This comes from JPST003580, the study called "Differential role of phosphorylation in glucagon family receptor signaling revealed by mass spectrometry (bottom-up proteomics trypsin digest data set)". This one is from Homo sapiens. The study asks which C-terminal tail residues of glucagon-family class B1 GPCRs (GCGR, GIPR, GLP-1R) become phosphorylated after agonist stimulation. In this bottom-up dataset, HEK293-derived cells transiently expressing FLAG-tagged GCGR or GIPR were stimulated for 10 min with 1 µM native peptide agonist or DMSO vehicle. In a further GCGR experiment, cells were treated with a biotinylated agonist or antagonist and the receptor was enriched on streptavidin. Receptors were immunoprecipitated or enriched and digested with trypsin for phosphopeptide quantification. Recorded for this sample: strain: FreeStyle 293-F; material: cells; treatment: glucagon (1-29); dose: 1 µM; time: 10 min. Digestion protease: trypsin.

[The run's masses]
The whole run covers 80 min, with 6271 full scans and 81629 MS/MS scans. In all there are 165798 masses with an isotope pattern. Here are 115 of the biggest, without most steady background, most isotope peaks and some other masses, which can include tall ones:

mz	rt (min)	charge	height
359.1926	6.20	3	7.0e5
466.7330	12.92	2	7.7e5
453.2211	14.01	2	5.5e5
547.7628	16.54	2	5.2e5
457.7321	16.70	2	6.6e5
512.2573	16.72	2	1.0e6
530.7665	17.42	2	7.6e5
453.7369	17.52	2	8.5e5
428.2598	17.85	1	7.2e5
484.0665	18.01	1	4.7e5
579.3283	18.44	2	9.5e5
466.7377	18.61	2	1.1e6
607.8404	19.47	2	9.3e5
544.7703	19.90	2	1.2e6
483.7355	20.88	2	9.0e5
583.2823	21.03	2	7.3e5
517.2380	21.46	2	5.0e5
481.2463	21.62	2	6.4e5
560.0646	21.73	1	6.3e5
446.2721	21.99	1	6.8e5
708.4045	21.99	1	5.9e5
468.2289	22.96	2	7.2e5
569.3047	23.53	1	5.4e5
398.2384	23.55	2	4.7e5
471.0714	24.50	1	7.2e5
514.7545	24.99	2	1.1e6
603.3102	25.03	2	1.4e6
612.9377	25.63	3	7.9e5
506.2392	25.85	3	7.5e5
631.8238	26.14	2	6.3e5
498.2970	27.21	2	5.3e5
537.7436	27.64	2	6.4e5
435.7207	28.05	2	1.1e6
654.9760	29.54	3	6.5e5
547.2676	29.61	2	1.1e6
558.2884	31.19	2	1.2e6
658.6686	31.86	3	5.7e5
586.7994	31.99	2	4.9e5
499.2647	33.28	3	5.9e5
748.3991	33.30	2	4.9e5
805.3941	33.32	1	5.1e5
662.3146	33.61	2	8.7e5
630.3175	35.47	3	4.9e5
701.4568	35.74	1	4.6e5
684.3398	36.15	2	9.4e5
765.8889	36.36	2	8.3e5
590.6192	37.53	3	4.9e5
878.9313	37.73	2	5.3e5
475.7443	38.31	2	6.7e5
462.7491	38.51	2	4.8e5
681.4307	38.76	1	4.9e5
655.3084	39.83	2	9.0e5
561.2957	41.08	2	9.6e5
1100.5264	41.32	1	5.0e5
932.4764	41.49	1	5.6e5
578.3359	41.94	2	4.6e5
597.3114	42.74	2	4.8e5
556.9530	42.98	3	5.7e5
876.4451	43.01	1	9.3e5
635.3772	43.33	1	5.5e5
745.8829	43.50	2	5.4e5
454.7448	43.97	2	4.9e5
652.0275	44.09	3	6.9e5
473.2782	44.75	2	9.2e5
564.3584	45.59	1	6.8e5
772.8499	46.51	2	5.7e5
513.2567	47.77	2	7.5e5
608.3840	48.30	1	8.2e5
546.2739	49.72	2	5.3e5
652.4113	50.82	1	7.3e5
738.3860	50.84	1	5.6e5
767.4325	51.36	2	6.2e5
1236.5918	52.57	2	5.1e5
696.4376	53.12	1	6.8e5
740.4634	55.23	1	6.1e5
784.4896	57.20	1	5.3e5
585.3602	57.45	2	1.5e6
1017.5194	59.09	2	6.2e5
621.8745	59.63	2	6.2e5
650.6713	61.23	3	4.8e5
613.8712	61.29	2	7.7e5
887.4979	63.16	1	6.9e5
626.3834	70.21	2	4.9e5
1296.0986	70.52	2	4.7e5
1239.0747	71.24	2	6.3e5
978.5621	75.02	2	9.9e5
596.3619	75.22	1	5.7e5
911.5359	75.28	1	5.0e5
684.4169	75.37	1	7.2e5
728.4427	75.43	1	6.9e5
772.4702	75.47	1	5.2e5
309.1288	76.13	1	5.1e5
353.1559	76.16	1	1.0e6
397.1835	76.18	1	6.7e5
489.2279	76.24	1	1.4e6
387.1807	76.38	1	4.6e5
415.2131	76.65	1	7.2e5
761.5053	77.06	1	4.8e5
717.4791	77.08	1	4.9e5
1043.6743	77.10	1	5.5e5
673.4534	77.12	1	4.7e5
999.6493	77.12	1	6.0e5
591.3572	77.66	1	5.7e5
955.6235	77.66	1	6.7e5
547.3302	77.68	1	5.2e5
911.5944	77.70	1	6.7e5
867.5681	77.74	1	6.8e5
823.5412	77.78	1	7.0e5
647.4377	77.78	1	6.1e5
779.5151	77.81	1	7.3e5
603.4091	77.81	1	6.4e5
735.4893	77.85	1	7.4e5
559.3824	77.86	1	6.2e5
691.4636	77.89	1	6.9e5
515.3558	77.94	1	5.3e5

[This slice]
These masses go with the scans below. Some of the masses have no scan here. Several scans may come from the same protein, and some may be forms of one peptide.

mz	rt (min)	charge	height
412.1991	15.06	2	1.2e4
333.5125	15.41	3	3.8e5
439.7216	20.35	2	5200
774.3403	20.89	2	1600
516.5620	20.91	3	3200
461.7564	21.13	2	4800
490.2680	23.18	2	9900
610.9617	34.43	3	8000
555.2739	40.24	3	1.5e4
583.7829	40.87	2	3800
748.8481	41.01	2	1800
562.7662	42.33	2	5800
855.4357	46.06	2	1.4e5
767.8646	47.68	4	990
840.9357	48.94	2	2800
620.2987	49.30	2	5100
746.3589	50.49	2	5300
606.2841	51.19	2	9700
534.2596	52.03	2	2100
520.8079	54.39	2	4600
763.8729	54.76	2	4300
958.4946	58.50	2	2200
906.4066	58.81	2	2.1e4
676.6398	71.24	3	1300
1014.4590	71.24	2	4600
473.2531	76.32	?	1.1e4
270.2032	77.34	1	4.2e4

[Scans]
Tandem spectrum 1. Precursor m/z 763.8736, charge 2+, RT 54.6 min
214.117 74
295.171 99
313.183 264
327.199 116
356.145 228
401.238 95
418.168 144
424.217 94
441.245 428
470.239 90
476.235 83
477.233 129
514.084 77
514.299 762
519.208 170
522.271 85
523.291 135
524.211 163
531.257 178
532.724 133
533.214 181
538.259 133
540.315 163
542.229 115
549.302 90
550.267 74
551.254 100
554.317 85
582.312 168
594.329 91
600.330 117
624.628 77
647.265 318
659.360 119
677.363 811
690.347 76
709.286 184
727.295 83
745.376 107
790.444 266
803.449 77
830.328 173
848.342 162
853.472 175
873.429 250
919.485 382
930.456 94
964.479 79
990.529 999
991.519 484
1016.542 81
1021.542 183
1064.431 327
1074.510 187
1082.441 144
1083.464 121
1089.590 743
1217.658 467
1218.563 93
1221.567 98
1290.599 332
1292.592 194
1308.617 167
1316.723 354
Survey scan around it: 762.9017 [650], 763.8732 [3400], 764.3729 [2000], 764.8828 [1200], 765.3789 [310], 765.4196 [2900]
Best match: LLPEEYQGGSFSIS, 85% / something else, 15%
Protein: Pyruvate dehydrogenase protein X component, mitochondrial (PDHX, O00330)
What each peak is: 1290.599 [b(12)-H2O], 873.429 [b(7)], 1074.510 [b(10)], 582.312 [b(5)], 1308.617 [b(12)], 745.376 [b(6)], 1221.567 [b(11)], 930.456 [b(8)], 554.317 [a(5)]

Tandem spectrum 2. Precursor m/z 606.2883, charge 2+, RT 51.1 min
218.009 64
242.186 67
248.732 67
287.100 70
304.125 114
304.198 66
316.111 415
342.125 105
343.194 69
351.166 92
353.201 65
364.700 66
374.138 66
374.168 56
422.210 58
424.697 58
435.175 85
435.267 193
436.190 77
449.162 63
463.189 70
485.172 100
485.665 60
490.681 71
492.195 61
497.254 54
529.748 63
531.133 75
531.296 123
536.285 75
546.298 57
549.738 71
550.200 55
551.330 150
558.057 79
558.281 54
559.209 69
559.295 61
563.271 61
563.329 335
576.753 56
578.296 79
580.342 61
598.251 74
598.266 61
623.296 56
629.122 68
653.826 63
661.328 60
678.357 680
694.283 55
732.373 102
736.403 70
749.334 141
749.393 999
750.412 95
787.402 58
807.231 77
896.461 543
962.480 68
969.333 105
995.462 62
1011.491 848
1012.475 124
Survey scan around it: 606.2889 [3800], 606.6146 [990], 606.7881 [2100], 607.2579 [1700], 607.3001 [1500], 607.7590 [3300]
Best match: AEDFADQFLR, 99%
Protein: Surfeit locus protein 4 (SURF4, O15260)
What each peak is: 749.393 [y(6)], 1011.491 [y(8)], 678.357 [y(5)], 896.461 [y(7)], 316.111 [b(3)], 563.329 [y(4)], 435.267 [y(3)], 732.373 [y(6)-NH3], 463.189 [b(4)], 449.162 [int. DFAD], 661.328 [y(5)-NH3], 546.298 [y(4)-NH3]

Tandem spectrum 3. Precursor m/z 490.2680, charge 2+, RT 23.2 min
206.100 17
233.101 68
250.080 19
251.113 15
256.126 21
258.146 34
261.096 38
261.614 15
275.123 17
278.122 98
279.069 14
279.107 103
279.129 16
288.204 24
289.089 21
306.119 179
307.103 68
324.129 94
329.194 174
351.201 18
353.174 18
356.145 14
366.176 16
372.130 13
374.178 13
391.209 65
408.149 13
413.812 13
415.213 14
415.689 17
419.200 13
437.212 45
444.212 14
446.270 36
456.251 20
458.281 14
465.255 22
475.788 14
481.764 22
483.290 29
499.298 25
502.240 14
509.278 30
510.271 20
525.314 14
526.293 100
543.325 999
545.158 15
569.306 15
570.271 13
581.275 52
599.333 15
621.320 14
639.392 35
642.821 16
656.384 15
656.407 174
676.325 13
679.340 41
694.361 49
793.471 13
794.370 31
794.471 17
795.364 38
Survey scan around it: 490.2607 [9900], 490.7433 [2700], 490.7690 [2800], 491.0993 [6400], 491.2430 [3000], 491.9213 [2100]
Best match: (+57.02)-EHIPGTLR, 65% / EH(+57.02)IPGTLR, 15% / E(+57.02)HIPGTLR, 10%
Positional isomers that this scan does not fully resolve.
Protein: Pyruvate dehydrogenase protein X component, mitochondrial (PDHX, O00330)
What each peak is (first sequence): 543.325 [y(5)], 306.119 [b(2)-H2O], 656.407 [y(6)], 526.293 [y(5)-NH3], 324.129 [b(2)], 437.212 [b(3)], 446.270 [y(4)], 288.204 [y(2)], 256.126 [int. PGT], 525.314 [y(5)-H2O], 419.200 [b(3)-H2O], 793.471 [y(7)]

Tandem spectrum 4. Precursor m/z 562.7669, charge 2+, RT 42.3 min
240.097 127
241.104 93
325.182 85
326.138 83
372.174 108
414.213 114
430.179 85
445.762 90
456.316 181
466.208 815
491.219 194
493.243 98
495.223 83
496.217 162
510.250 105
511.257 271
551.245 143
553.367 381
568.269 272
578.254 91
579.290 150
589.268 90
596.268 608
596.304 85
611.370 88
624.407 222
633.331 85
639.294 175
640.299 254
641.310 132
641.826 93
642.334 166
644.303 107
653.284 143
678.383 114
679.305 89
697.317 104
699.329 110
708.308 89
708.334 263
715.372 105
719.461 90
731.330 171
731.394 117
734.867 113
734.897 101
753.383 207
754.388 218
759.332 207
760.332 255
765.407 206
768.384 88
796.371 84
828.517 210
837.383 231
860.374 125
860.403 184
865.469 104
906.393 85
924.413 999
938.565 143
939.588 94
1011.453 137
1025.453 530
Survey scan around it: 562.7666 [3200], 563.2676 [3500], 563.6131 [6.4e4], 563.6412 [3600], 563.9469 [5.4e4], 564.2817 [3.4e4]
Best match: VTSEELHYF, 99%
Protein: Cytochrome b-c1 complex subunit 2, mitochondrial (UQCRC2, P22695)
What each peak is: 924.413 [y(7)], 466.208 [y(3)], 1025.453 [y(8)], 708.334 [y(5)], 837.383 [y(6)], 579.290 [y(4)], 641.310 [b(6)-H2O], 414.213 [int. LHY], 372.174 [int. EEL], 768.384 [a(7)], 906.393 [y(7)-H2O], 796.371 [b(7)]

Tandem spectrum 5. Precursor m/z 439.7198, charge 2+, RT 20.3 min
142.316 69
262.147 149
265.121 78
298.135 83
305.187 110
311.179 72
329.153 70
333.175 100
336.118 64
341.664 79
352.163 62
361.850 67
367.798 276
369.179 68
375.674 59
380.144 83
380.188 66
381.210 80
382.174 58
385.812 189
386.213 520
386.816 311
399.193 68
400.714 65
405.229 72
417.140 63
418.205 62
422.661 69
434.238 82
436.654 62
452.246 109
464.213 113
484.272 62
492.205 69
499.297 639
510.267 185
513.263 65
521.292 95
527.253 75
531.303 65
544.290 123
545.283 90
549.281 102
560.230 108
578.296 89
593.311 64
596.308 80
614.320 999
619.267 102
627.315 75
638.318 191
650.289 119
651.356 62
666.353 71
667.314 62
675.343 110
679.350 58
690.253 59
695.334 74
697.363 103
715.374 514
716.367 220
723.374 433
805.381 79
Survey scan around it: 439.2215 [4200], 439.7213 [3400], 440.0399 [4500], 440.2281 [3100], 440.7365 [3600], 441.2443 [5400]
Best match: YTDLPNR, 95%
Protein: Phosphoacetylglucosamine mutase (PGM3, O95394)
What each peak is: 614.320 [y(5)], 499.297 [y(4)], 386.213 [y(3)], 715.374 [y(6)], 697.363 [y(6)-H2O], 380.144 [b(3)], 596.308 [y(5)-H2O], 265.121 [b(2)]

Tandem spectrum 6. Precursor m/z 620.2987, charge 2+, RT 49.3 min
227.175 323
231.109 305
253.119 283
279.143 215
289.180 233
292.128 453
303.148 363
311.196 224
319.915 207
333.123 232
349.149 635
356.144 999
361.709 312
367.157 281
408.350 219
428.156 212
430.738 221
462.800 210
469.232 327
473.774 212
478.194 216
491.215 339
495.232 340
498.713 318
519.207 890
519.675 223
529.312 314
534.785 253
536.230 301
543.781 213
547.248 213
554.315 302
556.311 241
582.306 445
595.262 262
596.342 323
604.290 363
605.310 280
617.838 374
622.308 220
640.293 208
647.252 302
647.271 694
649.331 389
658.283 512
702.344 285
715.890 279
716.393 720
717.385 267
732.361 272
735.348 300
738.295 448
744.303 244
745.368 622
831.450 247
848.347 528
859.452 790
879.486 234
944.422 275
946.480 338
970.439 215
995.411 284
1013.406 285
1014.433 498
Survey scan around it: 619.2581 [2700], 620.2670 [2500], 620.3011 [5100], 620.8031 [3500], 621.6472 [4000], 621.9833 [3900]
Best match: LLPEEYQGGSF, 98%
Protein: Pyruvate dehydrogenase protein X component, mitochondrial (PDHX, O00330)
What each peak is: 356.144 [int. PEE], 519.207 [int. PEEY], 349.149 [y(4)-H2O], 745.368 [b(6)], 658.283 [y(6)], 292.128 [y(3)-H2O], 582.306 [b(5)], 227.175 [b(2)], 554.315 [a(5)], 1013.406 [y(9)], 995.411 [y(9)-H2O], 253.119 [y(2)], 367.157 [y(4)], 478.194 [y(5)-NH3], 970.439 [b(9)-NH3]

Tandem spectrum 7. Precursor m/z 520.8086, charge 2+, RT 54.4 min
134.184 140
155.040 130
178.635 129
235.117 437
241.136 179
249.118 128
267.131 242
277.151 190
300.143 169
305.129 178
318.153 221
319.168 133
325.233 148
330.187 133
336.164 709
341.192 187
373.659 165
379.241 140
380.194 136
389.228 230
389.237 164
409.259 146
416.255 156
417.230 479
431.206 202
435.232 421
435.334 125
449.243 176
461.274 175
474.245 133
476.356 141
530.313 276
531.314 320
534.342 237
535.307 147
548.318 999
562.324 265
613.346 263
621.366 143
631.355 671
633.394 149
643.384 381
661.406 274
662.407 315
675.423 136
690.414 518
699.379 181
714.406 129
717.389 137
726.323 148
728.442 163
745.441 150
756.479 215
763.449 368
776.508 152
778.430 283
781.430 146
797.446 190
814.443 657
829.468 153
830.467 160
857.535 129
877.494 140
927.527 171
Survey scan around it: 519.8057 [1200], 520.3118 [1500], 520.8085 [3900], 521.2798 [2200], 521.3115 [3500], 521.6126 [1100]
Best match: LIPHTVLTF, 99%
Protein: Mitochondrial dicarboxylate carrier (SLC25A10, Q9UBX3)
What each peak is: 814.443 [y(7)], 643.384 [b(6)-H2O], 661.406 [b(6)], 562.324 [b(5)], 267.131 [y(2)], 534.342 [a(5)], 756.479 [b(7)-H2O], 699.379 [y(6)-H2O], 461.274 [y(4)-H2O], 927.527 [y(8)], 717.389 [y(6)], 857.535 [b(8)-H2O]

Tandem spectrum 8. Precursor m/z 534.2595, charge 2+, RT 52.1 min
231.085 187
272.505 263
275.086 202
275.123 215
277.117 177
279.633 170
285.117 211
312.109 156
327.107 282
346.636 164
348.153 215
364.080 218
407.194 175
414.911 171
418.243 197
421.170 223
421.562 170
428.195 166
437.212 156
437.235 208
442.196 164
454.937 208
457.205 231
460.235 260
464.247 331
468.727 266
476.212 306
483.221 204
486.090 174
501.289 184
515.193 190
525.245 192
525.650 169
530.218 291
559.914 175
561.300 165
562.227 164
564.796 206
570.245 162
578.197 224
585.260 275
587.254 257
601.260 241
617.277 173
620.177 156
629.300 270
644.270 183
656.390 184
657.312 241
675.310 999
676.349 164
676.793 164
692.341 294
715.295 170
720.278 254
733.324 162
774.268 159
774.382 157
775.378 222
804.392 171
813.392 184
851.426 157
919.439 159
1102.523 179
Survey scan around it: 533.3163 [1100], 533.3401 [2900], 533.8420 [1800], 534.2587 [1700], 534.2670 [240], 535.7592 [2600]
Best match: AQQEFAAGVF, 50% / something else, 50%
Protein: Secretory carrier-associated membrane protein 3 (SCAMP3, O14828), if the peptide is right
What each peak is: 675.310 [b(6)], 464.247 [y(5)], 587.254 [b(5)-NH3], 657.312 [b(6)-H2O], 457.205 [b(4)]

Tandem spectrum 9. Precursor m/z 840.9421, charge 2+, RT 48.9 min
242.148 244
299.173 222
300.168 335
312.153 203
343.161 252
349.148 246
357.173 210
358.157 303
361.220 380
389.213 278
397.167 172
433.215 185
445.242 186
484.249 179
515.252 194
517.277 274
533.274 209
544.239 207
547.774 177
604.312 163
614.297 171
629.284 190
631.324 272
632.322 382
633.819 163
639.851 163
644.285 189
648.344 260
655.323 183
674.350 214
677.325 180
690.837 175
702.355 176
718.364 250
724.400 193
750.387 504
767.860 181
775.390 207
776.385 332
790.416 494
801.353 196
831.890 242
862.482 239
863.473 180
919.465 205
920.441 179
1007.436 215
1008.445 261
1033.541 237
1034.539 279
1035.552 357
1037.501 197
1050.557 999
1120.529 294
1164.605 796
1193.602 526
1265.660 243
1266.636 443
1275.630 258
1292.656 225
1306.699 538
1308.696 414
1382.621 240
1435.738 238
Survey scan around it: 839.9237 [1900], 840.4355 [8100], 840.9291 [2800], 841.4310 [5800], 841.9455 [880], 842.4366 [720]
Best match: AVAFQNPQTHVIENL, 99%
Protein: Cytochrome b-c1 complex subunit 2, mitochondrial (UQCRC2, P22695)
What each peak is: 1050.557 [y(9)], 1164.605 [y(10)], 1306.699 [b(12)], 1193.602 [b(11)], 358.157 [y(3)-NH3], 1034.539 [y(9)-NH3 isotope], 389.213 [b(4)], 517.277 [b(5)], 631.324 [b(6)], 1275.630 [y(11)-NH3], 718.364 [b(13) 2+], 242.148 [b(3)], 1435.738 [b(13)], 1033.541 [y(9)-NH3], 1292.656 [y(11)], 357.173 [y(3)-H2O], 775.390 [b(14) 2+], 724.400 [y(6)], 547.774 [b(10) 2+], 614.297 [b(6)-NH3]

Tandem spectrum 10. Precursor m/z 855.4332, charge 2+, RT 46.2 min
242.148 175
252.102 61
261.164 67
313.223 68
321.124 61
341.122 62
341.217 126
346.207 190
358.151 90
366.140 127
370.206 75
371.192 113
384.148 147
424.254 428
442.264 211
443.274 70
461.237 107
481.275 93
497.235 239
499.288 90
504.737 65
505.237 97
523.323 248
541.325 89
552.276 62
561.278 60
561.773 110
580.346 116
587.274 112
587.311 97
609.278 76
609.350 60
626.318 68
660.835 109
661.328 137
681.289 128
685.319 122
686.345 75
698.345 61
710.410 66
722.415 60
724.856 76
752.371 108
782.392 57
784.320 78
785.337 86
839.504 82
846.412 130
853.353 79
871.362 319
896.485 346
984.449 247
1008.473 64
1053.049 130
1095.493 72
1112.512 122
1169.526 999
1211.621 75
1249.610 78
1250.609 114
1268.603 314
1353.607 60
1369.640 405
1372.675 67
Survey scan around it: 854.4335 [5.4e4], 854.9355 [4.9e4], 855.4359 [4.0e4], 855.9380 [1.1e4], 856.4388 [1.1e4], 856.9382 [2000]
Best match: GALVTVGQLSC(+57.02)YDQAK, 99%
Protein: Mitochondrial dicarboxylate carrier (SLC25A10, Q9UBX3)
What each peak is: 1169.526 [y(10)], 424.254 [b(5)-H2O], 1369.640 [y(12)], 871.362 [y(7)], 1268.603 [y(11)], 523.323 [b(6)-H2O], 984.449 [y(8)], 442.264 [b(5)], 346.207 [y(3)], 242.148 [b(3)], 846.412 [precursor-H2O 2+], 341.217 [b(4)], 685.319 [y(12) 2+], 1112.512 [y(9)], 580.346 [b(7)-H2O], 1250.609 [b(12) isotope], 461.237 [y(4)], 541.325 [b(6)], 839.504 [b(9)], 853.353 [y(7)-H2O], 1249.610 [b(12)], 784.320 [y(6)], 1095.493 [y(9)-NH3], 313.223 [a(4)], 782.392 [y(14)-H2O 2+]

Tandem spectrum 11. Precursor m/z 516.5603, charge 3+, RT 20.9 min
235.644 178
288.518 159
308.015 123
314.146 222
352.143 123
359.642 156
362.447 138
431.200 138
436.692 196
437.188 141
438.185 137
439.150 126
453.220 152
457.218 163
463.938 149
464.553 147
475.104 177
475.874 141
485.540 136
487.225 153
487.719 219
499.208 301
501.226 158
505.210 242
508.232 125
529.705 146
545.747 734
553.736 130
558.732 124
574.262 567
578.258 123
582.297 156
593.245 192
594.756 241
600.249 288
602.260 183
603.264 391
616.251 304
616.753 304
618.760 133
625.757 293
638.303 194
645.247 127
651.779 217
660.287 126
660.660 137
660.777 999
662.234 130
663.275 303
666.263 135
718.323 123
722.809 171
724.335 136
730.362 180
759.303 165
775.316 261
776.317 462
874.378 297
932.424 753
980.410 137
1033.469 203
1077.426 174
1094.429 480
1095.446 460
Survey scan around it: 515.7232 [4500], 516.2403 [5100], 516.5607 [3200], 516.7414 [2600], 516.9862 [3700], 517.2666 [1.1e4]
Best match: NIDDGTSDRPYSHA, 99%
Protein: Large ribosomal subunit protein eL27 (RPL27, P61353)
What each peak is: 660.777 [y(12) 2+], 932.424 [y(8)], 545.747 [y(10) 2+], 574.262 [y(5)], 603.264 [y(11) 2+], 616.251 [b(6)], 594.756 [y(11)-NH3 2+], 314.146 [y(3)], 1033.469 [y(9)], 730.362 [y(6)], 508.232 [y(9)-H2O 2+]

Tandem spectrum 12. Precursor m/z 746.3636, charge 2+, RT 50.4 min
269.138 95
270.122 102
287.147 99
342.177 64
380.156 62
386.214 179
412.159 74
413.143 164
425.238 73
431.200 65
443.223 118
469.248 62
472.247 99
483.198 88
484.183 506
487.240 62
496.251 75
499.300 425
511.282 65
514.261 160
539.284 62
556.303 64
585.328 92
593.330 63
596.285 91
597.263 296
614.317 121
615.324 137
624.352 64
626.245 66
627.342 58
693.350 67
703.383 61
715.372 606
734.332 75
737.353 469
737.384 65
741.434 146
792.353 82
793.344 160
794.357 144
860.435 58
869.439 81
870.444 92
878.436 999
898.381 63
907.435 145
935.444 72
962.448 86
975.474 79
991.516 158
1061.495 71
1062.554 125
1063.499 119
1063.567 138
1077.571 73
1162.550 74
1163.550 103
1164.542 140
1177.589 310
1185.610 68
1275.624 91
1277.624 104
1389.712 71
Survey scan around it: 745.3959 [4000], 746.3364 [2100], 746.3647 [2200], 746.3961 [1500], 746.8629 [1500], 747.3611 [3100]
Compared with scan 5, the neutral mass is about 613.29 Da heavier. Shared peaks include that scan's y(3), y(4), y(5) and y(6).
Best match: QWDALYTDLPNR, 99%
Protein: Phosphoacetylglucosamine mutase (PGM3, O95394)
What each peak is: 878.436 [y(7)], 715.372 [y(6)], 484.183 [b(4)-NH3], 737.353 [precursor-H2O 2+], 499.300 [y(4)], 1177.589 [y(10)], 597.263 [b(5)-NH3], 386.214 [y(3)], 413.143 [b(3)-NH3], 991.516 [y(8)], 1063.567 [y(9) isotope], 1062.554 [y(9)], 614.317 [y(5)], 287.147 [a(2)], 596.285 [b(5)-H2O], 483.198 [b(4)-H2O], 412.159 [b(3)-H2O], 860.435 [y(7)-H2O]

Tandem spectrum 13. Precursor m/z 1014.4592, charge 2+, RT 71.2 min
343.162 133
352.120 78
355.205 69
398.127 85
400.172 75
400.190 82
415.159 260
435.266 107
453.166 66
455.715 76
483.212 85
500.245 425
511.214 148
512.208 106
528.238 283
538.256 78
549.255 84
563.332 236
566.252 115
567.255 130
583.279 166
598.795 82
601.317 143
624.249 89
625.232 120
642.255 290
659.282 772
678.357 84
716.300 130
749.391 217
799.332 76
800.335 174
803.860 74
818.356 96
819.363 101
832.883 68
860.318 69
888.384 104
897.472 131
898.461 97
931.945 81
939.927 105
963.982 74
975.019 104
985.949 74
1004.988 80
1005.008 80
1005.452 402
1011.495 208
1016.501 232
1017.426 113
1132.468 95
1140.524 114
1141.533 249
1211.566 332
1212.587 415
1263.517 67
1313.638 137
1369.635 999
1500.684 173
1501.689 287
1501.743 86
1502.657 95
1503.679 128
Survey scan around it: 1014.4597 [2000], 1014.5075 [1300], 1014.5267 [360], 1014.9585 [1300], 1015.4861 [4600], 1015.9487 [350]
Relative to scan 2, the neutral mass is about 816.34 Da heavier. The peaks in common include scan 2's y(3), y(4), y(5), y(6) and y(8). Moved by the same mass: that scan's b(3) to 1132.468 (b(11) here).
Best match: GQNDLMGTAEDFADQFLR, 99%
Protein: Surfeit locus protein 4 (SURF4, O15260)
What each peak is: 1369.635 [y(12)], 659.282 [b(6)], 500.245 [a(5)], 1005.452 [precursor-H2O 2+], 1211.566 [y(10)], 642.255 [b(6)-NH3], 1501.689 [y(13) isotope], 528.238 [b(5)], 415.159 [b(4)], 563.332 [y(4)], 749.391 [y(6)], 1011.495 [y(8)], 800.335 [b(8)-NH3], 1500.684 [y(13)], 511.214 [b(5)-NH3], 343.162 [int. NDL], 716.300 [b(7)], 1140.524 [y(9)], 1017.426 [b(10)], 435.266 [y(3)], 888.384 [b(9)], 1132.468 [b(11)], 398.127 [b(4)-NH3], 678.357 [y(5)], 799.332 [b(8)-H2O], 985.949 [y(17) 2+]

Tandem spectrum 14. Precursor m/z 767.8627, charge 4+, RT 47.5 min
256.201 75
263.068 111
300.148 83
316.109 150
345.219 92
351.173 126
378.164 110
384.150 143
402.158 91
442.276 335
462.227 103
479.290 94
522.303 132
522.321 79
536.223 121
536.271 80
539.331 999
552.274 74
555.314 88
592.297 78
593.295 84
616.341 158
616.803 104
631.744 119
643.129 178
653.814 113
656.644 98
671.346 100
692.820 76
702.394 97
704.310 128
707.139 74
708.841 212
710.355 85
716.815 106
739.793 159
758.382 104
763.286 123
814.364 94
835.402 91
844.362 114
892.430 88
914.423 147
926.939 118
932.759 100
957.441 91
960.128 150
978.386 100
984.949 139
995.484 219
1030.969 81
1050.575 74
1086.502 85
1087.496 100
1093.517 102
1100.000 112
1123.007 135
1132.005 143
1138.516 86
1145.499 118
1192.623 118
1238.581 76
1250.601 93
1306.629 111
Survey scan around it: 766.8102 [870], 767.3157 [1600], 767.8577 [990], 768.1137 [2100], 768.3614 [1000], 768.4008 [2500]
Best match: SGDAAIVDM(+15.99)VPGKPMC(+57.02)VE(+57.02)SFSDYPPLGR, 15% / SGDAAIVDM(+15.99)VPGKPMC(+57.02)VESFSD(+57.02)YPPLGR, 10% / SGDAAIVDM(+15.99)VPGKPM(+57.02)C(+57.02)VESFSDYPPLGR, 5% / something else, 70%
Positional isomers that this scan does not fully resolve.
Protein: Elongation factor 1-alpha 1 (EEF1A1, P68104) (or a close relative), if the peptide is right
What each peak is (first sequence): 539.331 [y(5)], 442.276 [y(4)], 384.150 [b(5)-H2O], 522.303 [y(5)-NH3], 653.814 [y(11)-H2O 2+], 1306.629 [y(11)-H2O], 702.394 [y(6)], 814.364 [b(16)-H2O 2+], 345.219 [y(3)], 402.158 [b(5)], 957.441 [b(10)-H2O]

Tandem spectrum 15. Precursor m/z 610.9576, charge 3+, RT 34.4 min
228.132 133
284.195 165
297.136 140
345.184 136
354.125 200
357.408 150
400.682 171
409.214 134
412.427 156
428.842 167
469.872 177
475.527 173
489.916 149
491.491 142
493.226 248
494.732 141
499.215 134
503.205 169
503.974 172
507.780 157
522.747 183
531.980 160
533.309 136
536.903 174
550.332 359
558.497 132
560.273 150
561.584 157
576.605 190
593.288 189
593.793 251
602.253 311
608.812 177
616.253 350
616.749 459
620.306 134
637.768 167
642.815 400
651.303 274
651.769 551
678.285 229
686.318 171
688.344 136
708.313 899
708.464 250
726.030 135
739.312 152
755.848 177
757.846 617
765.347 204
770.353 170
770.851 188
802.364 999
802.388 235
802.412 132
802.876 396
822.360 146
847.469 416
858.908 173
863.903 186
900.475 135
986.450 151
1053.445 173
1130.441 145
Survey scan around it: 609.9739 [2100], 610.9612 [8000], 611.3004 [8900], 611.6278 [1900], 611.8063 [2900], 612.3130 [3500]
Best match: NIDDGTSDRPYSHALVA, 55% / something else, 45%
Protein: Large ribosomal subunit protein eL27 (RPL27, P61353), if the peptide is right
What each peak is: 802.364 [y(15) 2+], 616.253 [b(6)], 858.908 [y(16) 2+], 1053.445 [b(10)-H2O], 284.195 [y(3)-H2O], 228.132 [b(2)]

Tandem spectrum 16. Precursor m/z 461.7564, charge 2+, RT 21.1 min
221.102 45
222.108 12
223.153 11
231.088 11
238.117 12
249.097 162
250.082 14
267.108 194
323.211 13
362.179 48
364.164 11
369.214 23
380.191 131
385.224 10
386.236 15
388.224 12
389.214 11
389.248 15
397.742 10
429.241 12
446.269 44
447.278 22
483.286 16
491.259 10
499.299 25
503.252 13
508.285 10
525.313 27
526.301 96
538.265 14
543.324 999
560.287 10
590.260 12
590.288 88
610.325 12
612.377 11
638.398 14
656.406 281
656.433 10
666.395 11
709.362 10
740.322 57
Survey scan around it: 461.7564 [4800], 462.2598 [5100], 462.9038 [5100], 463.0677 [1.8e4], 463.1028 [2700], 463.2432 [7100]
Best match: EHIPGTLR, 99%
Protein: Pyruvate dehydrogenase protein X component, mitochondrial (PDHX, O00330)
What each peak is: 543.324 [y(5)], 656.406 [y(6)], 267.108 [b(2)], 249.097 [b(2)-H2O], 380.191 [b(3)], 526.301 [y(5)-NH3], 362.179 [b(3)-H2O], 446.269 [y(4)], 525.313 [y(5)-H2O], 369.214 [int. IPGT], 389.248 [y(3)], 638.398 [y(6)-H2O], 429.241 [y(4)-NH3]

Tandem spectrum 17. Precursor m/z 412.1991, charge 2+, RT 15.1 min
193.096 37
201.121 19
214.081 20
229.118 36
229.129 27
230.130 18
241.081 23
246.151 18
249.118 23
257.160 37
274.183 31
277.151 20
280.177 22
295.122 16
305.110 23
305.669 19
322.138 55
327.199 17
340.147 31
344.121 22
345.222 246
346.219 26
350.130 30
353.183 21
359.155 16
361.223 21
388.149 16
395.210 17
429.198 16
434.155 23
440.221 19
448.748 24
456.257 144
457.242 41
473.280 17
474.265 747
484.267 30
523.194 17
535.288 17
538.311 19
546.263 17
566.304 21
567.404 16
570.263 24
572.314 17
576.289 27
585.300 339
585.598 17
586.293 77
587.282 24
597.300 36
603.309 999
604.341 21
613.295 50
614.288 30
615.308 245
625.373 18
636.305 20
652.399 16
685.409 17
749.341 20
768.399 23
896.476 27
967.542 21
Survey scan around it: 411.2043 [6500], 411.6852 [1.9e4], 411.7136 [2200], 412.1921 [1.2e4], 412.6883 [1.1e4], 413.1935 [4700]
Best match: YGEELGR, 70% / something else, 30%
Protein: Glutamate receptor ionotropic, delta-2 (GRID2, O43424), if the peptide is right
What each peak is: 603.309 [y(5)], 474.265 [y(4)], 585.300 [y(5)-H2O], 345.222 [y(3)], 456.257 [y(4)-H2O], 586.293 [y(5)-NH3], 322.138 [a(3)], 457.242 [y(4)-NH3], 193.096 [a(2)], 350.130 [b(3)], 429.198 [int. GEEL]

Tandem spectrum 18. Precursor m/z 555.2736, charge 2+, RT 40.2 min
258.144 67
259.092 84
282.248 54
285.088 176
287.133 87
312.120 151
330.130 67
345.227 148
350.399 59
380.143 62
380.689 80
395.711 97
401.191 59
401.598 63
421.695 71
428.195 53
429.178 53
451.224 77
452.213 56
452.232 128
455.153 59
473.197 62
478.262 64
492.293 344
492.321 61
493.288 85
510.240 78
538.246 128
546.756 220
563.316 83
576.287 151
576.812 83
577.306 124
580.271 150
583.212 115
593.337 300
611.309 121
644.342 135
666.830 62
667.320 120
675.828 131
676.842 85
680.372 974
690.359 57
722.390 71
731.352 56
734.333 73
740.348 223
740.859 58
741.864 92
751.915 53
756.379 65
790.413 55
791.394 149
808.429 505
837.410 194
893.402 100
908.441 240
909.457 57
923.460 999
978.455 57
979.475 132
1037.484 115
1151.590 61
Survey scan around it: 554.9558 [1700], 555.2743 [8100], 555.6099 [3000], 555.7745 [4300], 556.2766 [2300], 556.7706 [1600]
Best match: WDQSTFIGR, 99%
Protein: Sideroflexin-1 (SFXN1, Q9H9B4) (or a close relative)
What each peak is: 923.460 [y(8)], 680.372 [y(6)], 808.429 [y(7)], 492.293 [y(4)], 593.337 [y(5)], 546.756 [precursor-NH3 2+], 345.227 [y(3)], 395.711 [y(7)-H2O 2+], 790.413 [y(7)-H2O]
Likely interfering peptide: ALEEALEAKEEFER (3+), giving 580.271 [y(4)], 756.379 [b(7)], 837.410 [y(6)], 908.441 [y(7)], 1037.484 [y(8)]

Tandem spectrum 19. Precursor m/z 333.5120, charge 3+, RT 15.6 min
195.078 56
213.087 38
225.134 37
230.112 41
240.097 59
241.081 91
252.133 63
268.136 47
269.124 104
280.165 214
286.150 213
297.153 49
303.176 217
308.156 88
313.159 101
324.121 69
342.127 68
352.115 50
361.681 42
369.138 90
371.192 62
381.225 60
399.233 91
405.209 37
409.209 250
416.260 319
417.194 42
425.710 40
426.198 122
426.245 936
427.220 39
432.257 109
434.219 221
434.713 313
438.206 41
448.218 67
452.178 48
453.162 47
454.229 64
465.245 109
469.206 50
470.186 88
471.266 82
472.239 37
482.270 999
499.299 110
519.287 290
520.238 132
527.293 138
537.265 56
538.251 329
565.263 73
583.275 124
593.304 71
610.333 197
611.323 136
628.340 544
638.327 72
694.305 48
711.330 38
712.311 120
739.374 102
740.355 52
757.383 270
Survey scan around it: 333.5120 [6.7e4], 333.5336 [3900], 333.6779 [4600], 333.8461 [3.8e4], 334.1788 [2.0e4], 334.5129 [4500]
Best match: KREGEYSK selected as M+2, 65% / something else, 35%
Protein: Large ribosomal subunit protein uL14m (MRPL14, Q6P1L8), if the peptide is right
What each peak is: 434.713 [y(7) 2+], 583.275 [y(5)], 426.198 [y(7)-NH3 2+], 712.311 [y(6)], 471.266 [b(4)], 565.263 [y(5)-H2O], 694.305 [y(6)-H2O], 417.194 [b(7)-NH3 2+], 425.710 [b(7) 2+]

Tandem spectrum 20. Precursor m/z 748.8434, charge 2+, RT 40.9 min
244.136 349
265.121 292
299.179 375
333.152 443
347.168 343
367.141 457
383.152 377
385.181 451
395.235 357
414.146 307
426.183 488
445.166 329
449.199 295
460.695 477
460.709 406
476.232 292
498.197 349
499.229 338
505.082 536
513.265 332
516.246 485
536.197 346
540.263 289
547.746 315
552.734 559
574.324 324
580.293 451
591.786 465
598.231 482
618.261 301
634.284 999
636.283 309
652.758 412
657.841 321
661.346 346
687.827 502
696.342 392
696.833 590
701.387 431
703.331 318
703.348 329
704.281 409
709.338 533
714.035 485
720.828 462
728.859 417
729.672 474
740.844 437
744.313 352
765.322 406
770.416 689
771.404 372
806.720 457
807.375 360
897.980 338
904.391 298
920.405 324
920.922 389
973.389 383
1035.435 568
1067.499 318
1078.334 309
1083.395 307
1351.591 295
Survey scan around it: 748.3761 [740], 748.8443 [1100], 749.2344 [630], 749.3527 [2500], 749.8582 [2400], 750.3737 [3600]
Best match: NM(+15.99)ITGTSQADC(+57.02)AVL, 50% / something else, 50%
Protein: Elongation factor 1-alpha 1 (EEF1A1, P68104) (or a close relative), if the peptide is right
What each peak is: 634.284 [b(6)], 1035.435 [b(10)], 704.281 [b(7)-NH3], 920.405 [b(9)]

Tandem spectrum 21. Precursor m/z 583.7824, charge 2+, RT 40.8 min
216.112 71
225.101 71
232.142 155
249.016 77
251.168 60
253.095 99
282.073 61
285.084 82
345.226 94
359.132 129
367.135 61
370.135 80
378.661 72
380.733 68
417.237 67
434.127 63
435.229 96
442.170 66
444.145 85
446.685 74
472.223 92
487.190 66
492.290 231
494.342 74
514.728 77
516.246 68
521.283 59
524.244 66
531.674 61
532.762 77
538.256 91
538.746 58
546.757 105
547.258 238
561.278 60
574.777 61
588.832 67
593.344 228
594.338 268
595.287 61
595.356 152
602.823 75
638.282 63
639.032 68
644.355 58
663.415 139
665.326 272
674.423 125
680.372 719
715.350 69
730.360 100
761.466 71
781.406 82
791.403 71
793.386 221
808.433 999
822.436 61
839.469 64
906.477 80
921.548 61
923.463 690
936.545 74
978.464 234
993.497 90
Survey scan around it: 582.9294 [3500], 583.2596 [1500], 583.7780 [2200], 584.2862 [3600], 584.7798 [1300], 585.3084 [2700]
Against scan 18, the neutral mass is about 57.02 Da heavier. Recurring here: that scan's y(3), y(4), y(5), y(6), y(7) and y(8).
Best match: (+57.02)-WDQSTFIGR, 70% / (+57.02)-WDQSTFLGR, 15%
Mass alone cannot separate the I and L versions.
Protein: Sideroflexin-1 (SFXN1, Q9H9B4) (or a close relative)
What each peak is (first sequence): 808.433 [y(7)], 680.372 [y(6)], 923.463 [y(8)], 492.290 [y(4)], 593.344 [y(5)], 232.142 [y(2)], 359.132 [b(2)], 345.226 [y(3)], 216.112 [a(1)], 791.403 [y(7)-NH3], 487.190 [b(3)], 574.777 [precursor-H2O 2+]

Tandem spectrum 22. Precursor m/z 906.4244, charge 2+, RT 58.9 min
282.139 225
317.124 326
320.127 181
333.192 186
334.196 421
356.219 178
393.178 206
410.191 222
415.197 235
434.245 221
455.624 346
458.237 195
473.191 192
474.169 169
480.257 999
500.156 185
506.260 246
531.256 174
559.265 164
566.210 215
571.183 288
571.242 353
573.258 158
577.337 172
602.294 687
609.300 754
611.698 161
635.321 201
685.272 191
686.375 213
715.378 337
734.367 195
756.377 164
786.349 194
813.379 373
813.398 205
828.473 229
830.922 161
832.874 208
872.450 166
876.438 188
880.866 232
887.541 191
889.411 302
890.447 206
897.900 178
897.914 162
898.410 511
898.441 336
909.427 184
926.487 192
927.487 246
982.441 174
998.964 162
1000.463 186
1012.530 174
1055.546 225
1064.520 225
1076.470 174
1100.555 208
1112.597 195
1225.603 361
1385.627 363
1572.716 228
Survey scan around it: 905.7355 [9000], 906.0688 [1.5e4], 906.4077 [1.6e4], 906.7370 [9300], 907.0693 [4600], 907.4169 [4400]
Best match: QLGQC(+57.02)GNQIGFEFWK, 99%
Protein: Tubulin gamma-1 chain (TUBG1, P23258) (or a close relative)
What each peak is: 480.257 [y(3)], 609.300 [y(4)], 1385.627 [y(11)], 1225.603 [y(10)], 282.139 [b(3)-NH3], 813.398 [y(6)], 926.487 [y(7)], 333.192 [y(2)], 982.441 [b(9)-NH3], 756.377 [y(5)], 897.914 [precursor-NH3 2+]

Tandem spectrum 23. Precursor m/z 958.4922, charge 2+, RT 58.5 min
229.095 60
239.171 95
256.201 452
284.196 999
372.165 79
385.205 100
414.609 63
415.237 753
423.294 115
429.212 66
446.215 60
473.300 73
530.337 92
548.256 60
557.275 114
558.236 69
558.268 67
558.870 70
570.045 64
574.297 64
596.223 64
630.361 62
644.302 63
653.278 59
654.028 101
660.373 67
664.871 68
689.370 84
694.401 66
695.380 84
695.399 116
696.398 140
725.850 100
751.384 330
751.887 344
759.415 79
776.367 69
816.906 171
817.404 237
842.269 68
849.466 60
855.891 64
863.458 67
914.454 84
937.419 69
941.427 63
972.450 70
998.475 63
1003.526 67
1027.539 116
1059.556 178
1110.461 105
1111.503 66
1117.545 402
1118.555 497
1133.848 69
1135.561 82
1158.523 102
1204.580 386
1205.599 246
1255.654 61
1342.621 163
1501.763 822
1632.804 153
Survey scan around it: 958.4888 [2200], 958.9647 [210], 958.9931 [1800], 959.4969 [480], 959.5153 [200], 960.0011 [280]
Best match: (+57.02)-ILMPSLSPTMEEGNIVK, 35% / something else, 65%
Protein: Pyruvate dehydrogenase protein X component, mitochondrial (PDHX, O00330), if the peptide is right
What each peak is: 284.196 [b(2)], 1501.763 [y(14)], 415.237 [b(3)], 1118.555 [y(10) isotope], 256.201 [a(2)], 1117.545 [y(10)], 1204.580 [y(11)], 751.887 [y(14) 2+ isotope], 751.384 [y(14) 2+], 817.404 [y(15) 2+ isotope], 816.906 [y(15) 2+], 1632.804 [y(15)], 530.337 [y(5)], 473.300 [y(4)], 694.401 [b(6)-H2O]

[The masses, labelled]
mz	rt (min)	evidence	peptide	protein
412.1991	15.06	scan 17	YGEELGR (uncertain)	GRID2, if the peptide is right
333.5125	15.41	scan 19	KREGEYSK selected as M+2 (uncertain)	MRPL14, if the peptide is right
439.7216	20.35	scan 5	YTDLPNR	PGM3
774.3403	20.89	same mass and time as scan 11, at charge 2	NIDDGTSDRPYSHA	RPL27
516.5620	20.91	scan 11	NIDDGTSDRPYSHA	RPL27
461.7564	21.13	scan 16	EHIPGTLR	PDHX
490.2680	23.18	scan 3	(+57.02)-EHIPGTLR (site uncertain)	PDHX
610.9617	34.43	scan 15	NIDDGTSDRPYSHALVA (uncertain)	RPL27, if the peptide is right
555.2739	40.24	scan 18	WDQSTFIGR	SFXN1 (or a close relative)
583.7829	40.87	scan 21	(+57.02)-WDQSTFIGR (I or L uncertain)	SFXN1 (or a close relative)
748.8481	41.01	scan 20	NM(+15.99)ITGTSQADC(+57.02)AVL (only a guess)	EEF1A1 (or a close relative), if the peptide is right
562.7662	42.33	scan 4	VTSEELHYF	UQCRC2
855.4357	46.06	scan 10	GALVTVGQLSC(+57.02)YDQAK	SLC25A10
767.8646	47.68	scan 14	SGDAAIVDM(+15.99)VPGKPMC(+57.02)VE(+57.02)SFSDYPPLGR (only a guess)	EEF1A1 (or a close relative), if the peptide is right
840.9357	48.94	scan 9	AVAFQNPQTHVIENL	UQCRC2
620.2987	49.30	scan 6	LLPEEYQGGSF	PDHX
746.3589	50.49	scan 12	QWDALYTDLPNR	PGM3
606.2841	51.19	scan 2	AEDFADQFLR	SURF4
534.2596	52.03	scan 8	AQQEFAAGVF (uncertain)	SCAMP3, if the peptide is right
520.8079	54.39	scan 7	LIPHTVLTF	SLC25A10
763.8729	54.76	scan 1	LLPEEYQGGSFSIS	PDHX
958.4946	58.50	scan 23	(+57.02)-ILMPSLSPTMEEGNIVK (only a guess)	PDHX, if the peptide is right
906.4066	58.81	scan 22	QLGQC(+57.02)GNQIGFEFWK	TUBG1 (or a close relative)
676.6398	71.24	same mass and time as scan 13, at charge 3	GQNDLMGTAEDFADQFLR	SURF4
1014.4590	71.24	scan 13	GQNDLMGTAEDFADQFLR	SURF4
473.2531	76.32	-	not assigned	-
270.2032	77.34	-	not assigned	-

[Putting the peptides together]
- Scans 1, 3, 6 and 16: 3 peptides of Pyruvate dehydrogenase protein X component, mitochondrial (PDHX, O00330). These scans cover residues 174-181 and 405-418 of its 501 residues. Scan 23 may belong here too.
- Scans 2 and 13: 2 peptides of Surfeit locus protein 4 (SURF4, O15260). These scans cover residues 2-19 of its 269 residues.
- Scans 4 and 9: 2 peptides of Cytochrome b-c1 complex subunit 2, mitochondrial (UQCRC2, P22695). These scans cover residues 163-177 and 200-208 of its 453 residues.
- Scans 5 and 12: 2 peptides of Phosphoacetylglucosamine mutase (PGM3, O95394). These scans cover residues 439-450 of its 542 residues.
- Scans 7 and 10: 2 peptides of Mitochondrial dicarboxylate carrier (SLC25A10, Q9UBX3). These scans cover residues 171-186 and 263-271 of its 287 residues.